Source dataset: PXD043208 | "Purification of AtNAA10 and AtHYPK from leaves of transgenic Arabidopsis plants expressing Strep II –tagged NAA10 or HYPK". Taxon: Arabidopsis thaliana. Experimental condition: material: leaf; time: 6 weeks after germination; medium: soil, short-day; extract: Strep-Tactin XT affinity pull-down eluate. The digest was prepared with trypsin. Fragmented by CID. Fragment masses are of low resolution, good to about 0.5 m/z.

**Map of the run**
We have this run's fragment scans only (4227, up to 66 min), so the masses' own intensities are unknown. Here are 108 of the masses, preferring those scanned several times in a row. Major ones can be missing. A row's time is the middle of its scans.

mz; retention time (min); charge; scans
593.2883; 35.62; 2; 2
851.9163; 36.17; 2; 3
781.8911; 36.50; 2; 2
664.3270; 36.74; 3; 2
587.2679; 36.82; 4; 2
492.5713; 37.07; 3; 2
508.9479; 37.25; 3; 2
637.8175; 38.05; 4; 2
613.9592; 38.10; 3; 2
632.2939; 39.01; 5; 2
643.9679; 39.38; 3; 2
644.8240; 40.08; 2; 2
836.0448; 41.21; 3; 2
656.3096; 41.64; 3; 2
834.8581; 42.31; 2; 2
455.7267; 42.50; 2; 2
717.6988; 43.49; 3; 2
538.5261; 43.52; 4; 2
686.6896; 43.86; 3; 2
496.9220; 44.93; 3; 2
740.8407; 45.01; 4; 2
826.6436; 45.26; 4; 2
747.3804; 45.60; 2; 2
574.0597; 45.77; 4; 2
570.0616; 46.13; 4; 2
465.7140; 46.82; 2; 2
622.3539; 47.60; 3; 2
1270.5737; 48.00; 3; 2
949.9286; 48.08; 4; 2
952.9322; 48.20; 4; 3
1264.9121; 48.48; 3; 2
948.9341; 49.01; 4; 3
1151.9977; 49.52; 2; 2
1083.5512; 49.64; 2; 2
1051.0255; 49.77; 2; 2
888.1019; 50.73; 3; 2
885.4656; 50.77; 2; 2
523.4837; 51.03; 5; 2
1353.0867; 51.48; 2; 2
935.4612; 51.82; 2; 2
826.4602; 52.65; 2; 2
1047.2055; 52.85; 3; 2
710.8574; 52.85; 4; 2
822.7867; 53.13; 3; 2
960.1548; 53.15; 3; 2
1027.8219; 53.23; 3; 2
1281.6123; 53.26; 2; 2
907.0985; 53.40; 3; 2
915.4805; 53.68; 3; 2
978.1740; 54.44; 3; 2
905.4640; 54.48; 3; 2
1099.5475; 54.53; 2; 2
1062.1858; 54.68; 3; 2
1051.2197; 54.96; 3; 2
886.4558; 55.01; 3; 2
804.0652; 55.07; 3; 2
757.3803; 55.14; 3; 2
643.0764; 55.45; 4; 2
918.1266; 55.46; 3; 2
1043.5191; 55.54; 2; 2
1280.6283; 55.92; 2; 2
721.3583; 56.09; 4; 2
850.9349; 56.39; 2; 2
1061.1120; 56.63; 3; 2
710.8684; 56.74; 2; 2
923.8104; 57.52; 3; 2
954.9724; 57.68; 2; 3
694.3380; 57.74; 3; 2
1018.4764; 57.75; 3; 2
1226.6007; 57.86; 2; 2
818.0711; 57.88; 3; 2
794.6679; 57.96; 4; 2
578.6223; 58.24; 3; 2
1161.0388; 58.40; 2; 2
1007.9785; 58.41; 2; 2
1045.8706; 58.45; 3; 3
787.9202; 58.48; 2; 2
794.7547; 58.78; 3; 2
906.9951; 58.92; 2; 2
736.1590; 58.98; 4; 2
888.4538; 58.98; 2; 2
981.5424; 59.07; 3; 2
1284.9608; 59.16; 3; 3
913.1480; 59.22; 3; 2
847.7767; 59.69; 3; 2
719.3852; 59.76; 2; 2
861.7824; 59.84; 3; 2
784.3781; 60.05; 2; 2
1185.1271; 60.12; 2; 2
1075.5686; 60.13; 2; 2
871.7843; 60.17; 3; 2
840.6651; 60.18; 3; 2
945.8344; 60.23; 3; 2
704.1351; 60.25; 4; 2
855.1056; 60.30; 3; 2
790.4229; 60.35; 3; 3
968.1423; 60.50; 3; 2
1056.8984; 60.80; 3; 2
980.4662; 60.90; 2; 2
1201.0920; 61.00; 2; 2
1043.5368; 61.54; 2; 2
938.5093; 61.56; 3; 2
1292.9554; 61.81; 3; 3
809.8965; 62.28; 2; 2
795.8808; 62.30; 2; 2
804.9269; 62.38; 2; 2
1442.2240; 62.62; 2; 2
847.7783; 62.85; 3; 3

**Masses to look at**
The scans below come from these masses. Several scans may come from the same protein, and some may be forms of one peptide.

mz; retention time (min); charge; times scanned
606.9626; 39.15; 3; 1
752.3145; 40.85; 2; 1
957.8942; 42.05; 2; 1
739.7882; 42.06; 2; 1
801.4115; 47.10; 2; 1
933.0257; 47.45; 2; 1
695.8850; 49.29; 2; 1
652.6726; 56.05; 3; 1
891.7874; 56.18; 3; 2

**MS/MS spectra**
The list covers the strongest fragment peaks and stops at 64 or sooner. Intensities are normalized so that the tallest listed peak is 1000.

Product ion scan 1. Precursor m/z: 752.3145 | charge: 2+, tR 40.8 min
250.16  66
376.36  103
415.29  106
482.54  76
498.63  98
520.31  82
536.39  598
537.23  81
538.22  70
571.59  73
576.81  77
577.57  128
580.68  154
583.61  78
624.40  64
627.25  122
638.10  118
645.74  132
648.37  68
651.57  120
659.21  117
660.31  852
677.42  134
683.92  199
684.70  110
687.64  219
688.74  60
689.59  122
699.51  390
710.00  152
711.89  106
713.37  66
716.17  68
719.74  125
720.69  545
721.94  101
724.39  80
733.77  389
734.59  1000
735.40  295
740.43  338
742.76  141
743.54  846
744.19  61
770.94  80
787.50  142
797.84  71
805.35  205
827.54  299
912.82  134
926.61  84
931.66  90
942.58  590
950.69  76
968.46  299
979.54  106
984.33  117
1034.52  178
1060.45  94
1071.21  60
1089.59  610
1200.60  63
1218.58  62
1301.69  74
Sequences that fit:
* ALTEM[+15.9949]N[+0.9840]GAYC[+57.0215]SNR (firm, 99%)
Source protein: Polyadenylate-binding protein RBP47B (RBP47B, Q0WW84)
Fragment assignments: y3 +SNR = 376.36, y4 +C[+57.0215] = 536.39, y5 +Y = 699.51, y7 +GA = 827.54, y8 +N[+0.9840] = 942.58, y9 +M[+15.9949] = 1089.59, y10 +E = 1218.58, y11^2 +T = 660.31, b4 = 415.29, b6 +M[+15.9949]N[+0.9840] = 677.42, b7 +G = 734.59, b8 +A = 805.35, b9 +Y = 968.46, y10-18 = 1200.60, y11-18^2 = 651.57, b8-18 = 787.50, b9-18 = 950.69, p-18^2 = 743.54, y4 iso1 = 537.23, b7 iso1 = 735.40

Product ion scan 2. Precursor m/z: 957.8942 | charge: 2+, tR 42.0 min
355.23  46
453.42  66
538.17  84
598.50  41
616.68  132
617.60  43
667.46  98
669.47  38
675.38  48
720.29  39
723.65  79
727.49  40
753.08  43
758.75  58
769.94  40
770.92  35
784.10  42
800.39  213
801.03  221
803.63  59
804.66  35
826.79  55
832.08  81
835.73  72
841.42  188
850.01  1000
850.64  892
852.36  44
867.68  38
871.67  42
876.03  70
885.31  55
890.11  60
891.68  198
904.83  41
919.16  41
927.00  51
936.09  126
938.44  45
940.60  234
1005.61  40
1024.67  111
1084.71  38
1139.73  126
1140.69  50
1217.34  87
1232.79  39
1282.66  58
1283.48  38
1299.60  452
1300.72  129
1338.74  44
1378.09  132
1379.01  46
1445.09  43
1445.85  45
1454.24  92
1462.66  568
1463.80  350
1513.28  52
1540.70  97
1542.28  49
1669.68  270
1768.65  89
Sequences that fit:
* TDVHYC[+57.0215]DNNEEYEVK (firm, 99%)
Source protein: MD-2-related lipid recognition domain-containing protein / ML domain-containing protein (At3g11780, F4J7G5)
Fragment assignments: y4 = 538.17, y5 +E = 667.46, y8 +NNE = 1024.67, y9 +D = 1139.73, y10 +C[+57.0215] = 1299.60, y11 +Y = 1462.66, y12^2 +H = 800.39, y13^2 +V = 850.01, b4 = 453.42, b7 +YC[+57.0215]D = 891.68, b8 +N = 1005.61, b12 = 1540.70, b13 +E = 1669.68, b14 +V = 1768.65, y10-17 = 1282.66, b5-18 = 598.50, b5 or b10-17^2 = 616.68, y9 iso1 = 1140.69, y10-17 iso1 = 1283.48, y10 iso1 = 1300.72, y11 iso1 = 1463.80

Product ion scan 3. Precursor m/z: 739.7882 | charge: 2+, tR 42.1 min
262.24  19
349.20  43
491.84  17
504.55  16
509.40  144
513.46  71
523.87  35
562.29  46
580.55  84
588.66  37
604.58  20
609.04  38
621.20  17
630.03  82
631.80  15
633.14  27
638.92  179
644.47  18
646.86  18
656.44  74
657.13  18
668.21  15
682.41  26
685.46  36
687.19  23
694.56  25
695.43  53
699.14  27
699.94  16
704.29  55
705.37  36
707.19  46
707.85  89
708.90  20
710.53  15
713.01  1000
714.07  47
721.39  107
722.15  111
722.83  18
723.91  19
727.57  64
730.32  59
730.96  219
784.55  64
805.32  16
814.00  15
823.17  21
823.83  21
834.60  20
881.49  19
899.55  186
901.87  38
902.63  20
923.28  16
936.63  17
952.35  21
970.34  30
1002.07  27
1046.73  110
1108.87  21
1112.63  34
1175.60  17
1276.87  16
Sequences that fit:
* AMTEM[+15.9949]N[+0.9840]GAFC[+57.0215]SSR (firm, 99%)
Source protein: Polyadenylate-binding protein RBP47A (RBP47A, F4I3B3)
Fragment assignments: y4 = 509.40, y5 +F = 656.44, y6 +A = 727.57, y7 +G = 784.55, y8 +N[+0.9840] = 899.55, y9 +M[+15.9949] = 1046.73, y9^2 = 523.87, y11^2 +TE = 638.92, b5 = 580.55, b6 +N[+0.9840] = 695.43, y11-18^2 = 630.03, b5-18 = 562.29, b10-18 = 1112.63, p-18^2 = 730.96

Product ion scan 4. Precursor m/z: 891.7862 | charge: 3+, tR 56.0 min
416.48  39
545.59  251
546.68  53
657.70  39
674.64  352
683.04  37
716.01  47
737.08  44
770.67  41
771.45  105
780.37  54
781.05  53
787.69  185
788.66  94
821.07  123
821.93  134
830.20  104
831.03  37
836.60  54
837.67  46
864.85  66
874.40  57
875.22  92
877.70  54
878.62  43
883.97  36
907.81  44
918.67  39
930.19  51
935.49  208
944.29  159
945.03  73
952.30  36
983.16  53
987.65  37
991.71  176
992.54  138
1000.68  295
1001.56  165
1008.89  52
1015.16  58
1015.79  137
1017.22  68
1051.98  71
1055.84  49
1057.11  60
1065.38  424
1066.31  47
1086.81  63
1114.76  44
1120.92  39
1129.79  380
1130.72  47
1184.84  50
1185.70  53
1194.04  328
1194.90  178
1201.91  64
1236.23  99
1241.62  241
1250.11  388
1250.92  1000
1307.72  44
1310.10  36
Sequences that fit: no reliable match

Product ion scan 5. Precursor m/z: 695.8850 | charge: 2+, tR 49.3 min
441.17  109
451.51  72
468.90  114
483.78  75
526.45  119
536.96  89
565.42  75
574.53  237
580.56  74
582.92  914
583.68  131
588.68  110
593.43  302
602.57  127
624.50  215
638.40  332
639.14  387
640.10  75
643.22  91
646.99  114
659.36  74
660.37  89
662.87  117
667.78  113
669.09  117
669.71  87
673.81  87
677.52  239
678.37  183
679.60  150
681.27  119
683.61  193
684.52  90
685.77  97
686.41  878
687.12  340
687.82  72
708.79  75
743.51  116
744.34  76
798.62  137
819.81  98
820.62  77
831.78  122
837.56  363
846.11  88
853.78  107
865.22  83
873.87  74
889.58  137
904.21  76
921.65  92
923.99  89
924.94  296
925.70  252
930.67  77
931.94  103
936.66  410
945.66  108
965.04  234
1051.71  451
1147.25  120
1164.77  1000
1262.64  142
Sequences that fit:
* LILDVEDFKNGK (firm, 99%)
Source protein: Biotin carboxylase, chloroplastic (CAC2, O04983)
Fragment assignments: y5 = 593.43, y7 +ED = 837.56, y8 +V = 936.66, y8^2 = 468.90, y9 +D = 1051.71, y10 +L = 1164.77, y10^2 = 582.92, b6 = 683.61, b7 +D = 798.62, b8 +F = 945.66, y9^2 or a5 = 526.45, p-18^2 = 686.41, b6 iso1 = 684.52

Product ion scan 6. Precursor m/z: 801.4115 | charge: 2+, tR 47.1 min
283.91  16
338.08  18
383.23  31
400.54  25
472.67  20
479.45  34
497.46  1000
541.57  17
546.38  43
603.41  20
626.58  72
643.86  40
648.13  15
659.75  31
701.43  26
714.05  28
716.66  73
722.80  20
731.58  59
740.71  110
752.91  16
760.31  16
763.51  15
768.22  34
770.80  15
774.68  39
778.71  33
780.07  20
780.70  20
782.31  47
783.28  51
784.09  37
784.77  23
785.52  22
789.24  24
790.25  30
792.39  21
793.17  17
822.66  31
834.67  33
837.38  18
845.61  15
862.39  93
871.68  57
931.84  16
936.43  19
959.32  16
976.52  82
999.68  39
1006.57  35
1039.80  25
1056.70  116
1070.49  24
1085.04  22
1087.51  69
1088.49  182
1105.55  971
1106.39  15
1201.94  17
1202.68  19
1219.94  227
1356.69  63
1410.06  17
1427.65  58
Sequences that fit:
* VALVYGQMNEPPGAR (firm, 99%)
Source protein: ATP synthase subunit beta, chloroplastic (atpB, P19366)
Fragment assignments: y4 = 400.54, y5 +P = 497.46, y6 +E = 626.58, y7 +N = 740.71, y8 +M = 871.68, y9 +Q = 999.68, y10 +G = 1056.70, y11 +Y = 1219.94, y13^2 +LV = 716.66, b5 = 546.38, b7 +GQ = 731.58, b8 +M = 862.39, b9 +N = 976.52, b10 +E = 1105.55, b13 +PPG = 1356.69, y5-18 = 479.45, b10-17 = 1088.49, a8 = 834.67, b10 iso1 = 1106.39

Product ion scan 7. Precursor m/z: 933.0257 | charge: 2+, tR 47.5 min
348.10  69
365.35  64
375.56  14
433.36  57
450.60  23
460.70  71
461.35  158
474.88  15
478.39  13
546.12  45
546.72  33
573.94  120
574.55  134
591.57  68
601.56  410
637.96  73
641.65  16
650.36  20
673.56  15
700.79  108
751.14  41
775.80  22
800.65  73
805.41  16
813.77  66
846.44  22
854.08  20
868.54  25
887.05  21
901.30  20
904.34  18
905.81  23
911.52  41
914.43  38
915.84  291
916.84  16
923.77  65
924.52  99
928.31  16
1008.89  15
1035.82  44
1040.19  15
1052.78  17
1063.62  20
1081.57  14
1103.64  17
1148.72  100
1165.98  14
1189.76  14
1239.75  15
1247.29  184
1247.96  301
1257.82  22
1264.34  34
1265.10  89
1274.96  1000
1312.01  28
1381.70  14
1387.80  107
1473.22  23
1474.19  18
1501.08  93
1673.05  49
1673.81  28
Sequences that fit:
* QHVIIPNHILVPEAER (firm, 99%)
Source protein: Flocculation protein (DUF1296) (At3g07660, Q0WUY5)
Fragment assignments: y5 = 601.56, y6 +V = 700.79, y7 +L = 813.77, y11 = 1274.96, y12 +I = 1387.80, y13 +I = 1501.08, y13^2 = 751.14, y14^2 +V = 800.65, b3 +QHV = 365.35, b5 +II = 591.57, b10 = 1165.98, b11 +V = 1265.10, y11-17 = 1257.82, b4-18 = 460.70, b4-17 = 461.35, b5-17 = 574.55, b9-17 = 1035.82, b10-17 = 1148.72, b11-17 = 1247.96, b13-18 = 1473.22, b15-18 = 1673.05, a4 = 450.60

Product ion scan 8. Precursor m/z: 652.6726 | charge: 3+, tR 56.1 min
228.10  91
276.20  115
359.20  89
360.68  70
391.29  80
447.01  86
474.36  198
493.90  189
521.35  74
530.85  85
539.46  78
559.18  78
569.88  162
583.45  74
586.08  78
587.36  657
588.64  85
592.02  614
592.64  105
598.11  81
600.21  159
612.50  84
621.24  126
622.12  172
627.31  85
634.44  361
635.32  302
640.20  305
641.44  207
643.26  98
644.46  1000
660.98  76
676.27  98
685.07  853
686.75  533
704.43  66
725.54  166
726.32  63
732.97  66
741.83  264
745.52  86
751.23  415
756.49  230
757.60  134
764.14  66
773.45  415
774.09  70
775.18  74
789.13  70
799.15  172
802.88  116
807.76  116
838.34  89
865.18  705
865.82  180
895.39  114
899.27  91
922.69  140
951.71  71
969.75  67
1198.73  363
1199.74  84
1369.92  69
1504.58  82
Sequences that fit:
* IFNVLGEPVDN[+0.9840]LGPVDTR (good, 85%)
Source protein: ATP synthase subunit beta, chloroplastic (atpB, P19366)
Fragment assignments: y2 +TR = 276.20, y3 +D = 391.29, y5 +PV = 587.36, y11^2 = 592.64, y14^2 +LGE = 741.83, b4 = 474.36, b7 +LGE = 773.45, b9 +PV = 969.75, b11^2 +DN[+0.9840] = 600.21, y11-18^2 = 583.45, y14-18^2 = 732.97, b7-17 = 756.49, b9-18 = 951.71, a7 = 745.52, y6-17 or b6-17 = 627.31, b6 or y6 = 644.46, y13^2 or b13^2 = 685.07

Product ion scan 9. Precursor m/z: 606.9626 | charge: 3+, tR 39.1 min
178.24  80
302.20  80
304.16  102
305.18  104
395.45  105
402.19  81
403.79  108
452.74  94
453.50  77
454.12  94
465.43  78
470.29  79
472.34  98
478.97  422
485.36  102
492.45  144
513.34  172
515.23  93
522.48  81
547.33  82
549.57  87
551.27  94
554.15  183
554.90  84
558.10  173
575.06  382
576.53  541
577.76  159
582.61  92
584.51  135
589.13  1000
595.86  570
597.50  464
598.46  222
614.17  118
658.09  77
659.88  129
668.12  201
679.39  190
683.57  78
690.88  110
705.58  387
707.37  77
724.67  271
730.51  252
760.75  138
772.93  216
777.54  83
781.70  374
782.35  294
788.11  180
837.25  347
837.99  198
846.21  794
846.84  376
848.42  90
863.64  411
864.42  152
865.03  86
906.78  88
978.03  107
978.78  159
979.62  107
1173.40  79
Sequences that fit:
* KENINNKDSAESQWR (firm, 99%)
Source protein: Flocculation protein (DUF1296) (At3g07660, Q0WUY5)
Fragment assignments: y4 = 576.53, y5 +E = 705.58, y7 +SA = 863.64, y8 +D = 978.78, y9^2 +K = 554.15, y11^2 +NN = 668.12, y12^2 +I = 724.67, y13^2 +N = 781.70, y14^2 +E = 846.21, b4 = 485.36, b8^2 = 478.97, b9^2 +S = 522.48, b10^2 +A = 558.10, y3-17 = 472.34, y14-18^2 = 837.25, y8 iso1 = 979.62

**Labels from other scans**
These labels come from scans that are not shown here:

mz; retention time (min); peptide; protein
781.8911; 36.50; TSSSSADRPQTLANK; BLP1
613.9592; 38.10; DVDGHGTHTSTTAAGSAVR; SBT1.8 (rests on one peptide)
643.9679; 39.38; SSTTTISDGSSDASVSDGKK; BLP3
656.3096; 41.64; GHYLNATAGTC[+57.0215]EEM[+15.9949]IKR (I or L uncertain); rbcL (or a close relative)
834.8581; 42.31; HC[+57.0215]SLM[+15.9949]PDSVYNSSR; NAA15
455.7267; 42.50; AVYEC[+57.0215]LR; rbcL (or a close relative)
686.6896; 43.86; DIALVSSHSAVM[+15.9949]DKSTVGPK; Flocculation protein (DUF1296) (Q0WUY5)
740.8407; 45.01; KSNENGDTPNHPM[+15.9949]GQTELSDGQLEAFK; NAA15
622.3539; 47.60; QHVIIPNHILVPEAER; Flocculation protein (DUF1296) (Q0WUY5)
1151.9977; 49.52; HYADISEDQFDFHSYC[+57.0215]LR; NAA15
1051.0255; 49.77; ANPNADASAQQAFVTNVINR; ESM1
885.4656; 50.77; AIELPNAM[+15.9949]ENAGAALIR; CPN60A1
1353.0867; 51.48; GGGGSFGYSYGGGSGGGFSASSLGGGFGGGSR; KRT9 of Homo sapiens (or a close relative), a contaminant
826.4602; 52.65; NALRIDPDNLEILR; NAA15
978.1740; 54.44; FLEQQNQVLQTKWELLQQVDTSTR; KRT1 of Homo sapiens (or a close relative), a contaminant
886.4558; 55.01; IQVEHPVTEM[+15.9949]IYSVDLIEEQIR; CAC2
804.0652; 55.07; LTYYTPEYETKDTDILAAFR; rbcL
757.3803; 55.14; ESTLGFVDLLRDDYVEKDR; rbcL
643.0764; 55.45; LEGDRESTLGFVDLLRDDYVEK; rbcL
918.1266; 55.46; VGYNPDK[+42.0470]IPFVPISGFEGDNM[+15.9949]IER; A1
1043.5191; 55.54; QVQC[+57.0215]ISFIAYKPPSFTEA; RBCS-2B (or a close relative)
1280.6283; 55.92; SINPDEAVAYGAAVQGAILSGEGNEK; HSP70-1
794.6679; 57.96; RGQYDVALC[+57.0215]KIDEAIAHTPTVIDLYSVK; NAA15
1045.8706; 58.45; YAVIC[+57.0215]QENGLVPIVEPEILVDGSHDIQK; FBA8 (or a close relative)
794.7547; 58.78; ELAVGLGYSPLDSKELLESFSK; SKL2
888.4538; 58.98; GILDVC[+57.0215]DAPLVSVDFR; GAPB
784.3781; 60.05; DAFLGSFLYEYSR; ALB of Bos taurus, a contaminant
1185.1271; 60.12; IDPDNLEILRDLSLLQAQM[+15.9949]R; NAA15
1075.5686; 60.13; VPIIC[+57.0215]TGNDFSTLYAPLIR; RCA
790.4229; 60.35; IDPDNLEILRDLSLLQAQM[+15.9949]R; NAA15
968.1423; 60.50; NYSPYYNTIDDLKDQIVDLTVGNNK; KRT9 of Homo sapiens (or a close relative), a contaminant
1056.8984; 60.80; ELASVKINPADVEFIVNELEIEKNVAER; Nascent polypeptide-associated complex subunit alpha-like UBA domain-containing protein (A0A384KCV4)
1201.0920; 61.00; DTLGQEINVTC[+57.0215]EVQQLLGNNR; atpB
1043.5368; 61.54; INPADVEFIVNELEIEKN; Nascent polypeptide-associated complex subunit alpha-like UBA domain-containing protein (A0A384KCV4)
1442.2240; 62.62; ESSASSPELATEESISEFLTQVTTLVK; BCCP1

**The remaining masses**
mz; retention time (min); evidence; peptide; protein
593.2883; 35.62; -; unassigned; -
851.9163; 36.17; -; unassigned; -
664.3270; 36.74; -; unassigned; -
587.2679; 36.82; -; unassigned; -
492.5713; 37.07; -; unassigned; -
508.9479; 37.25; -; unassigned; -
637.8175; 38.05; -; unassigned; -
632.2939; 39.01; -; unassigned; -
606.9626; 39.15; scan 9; KENINNKDSAESQWR; Flocculation protein (DUF1296) (Q0WUY5)
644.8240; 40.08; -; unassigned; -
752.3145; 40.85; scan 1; ALTEM[+15.9949]N[+0.9840]GAYC[+57.0215]SNR; RBP47B
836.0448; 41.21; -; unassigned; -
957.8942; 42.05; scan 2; TDVHYC[+57.0215]DNNEEYEVK; MD-2-related lipid recognition domain-containing protein / ML domain-containing protein (F4J7G5)
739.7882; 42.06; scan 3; AMTEM[+15.9949]N[+0.9840]GAFC[+57.0215]SSR; RBP47A
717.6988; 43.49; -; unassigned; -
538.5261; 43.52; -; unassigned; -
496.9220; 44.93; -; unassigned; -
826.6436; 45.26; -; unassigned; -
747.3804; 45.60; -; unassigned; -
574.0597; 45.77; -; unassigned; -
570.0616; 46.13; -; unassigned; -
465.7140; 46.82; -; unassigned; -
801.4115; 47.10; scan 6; VALVYGQMNEPPGAR; atpB
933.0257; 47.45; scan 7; QHVIIPNHILVPEAER; Flocculation protein (DUF1296) (Q0WUY5)
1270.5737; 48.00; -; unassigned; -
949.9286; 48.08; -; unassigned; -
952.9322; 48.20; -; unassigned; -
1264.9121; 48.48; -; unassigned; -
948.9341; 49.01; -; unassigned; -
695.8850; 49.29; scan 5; LILDVEDFKNGK; CAC2
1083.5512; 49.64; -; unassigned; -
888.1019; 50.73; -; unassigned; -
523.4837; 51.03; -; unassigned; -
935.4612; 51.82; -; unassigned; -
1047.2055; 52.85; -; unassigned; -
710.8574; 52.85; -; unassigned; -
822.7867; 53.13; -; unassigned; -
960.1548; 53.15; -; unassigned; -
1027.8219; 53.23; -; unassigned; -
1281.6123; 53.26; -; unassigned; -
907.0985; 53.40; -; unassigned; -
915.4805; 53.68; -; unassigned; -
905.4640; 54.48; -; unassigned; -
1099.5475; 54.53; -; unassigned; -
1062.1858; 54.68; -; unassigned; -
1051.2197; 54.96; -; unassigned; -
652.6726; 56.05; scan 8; IFNVLGEPVDN[+0.9840]LGPVDTR; atpB
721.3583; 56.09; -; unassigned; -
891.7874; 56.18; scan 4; unassigned; -
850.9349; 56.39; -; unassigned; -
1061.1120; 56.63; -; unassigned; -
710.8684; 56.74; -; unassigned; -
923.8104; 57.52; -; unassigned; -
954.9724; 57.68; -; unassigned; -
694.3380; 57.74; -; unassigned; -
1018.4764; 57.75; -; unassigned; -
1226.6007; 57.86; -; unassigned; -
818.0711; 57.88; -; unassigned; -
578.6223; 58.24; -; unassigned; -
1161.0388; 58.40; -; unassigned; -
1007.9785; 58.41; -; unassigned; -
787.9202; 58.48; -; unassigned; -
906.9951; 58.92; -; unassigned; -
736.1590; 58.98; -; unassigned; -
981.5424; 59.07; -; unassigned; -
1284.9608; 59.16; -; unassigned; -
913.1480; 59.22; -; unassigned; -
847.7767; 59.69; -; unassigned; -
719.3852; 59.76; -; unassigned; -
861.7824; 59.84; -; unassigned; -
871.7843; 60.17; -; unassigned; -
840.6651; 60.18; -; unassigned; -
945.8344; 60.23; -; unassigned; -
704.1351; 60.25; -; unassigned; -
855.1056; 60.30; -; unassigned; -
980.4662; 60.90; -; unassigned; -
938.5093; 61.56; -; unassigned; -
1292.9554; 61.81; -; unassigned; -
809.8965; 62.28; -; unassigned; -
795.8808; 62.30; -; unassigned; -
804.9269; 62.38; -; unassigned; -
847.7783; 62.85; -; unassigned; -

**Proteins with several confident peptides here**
- Scans 6 and 8: 2 peptides of ATP synthase subunit beta, chloroplastic (atpB, P19366). These scans cover residues 110-127 and 232-246 of its 498 residues.
- Scans 7 and 9: 2 peptides of Flocculation protein (DUF1296) (At3g07660, Q0WUY5). These scans cover residues 69-83 and 367-382 of its 841 residues.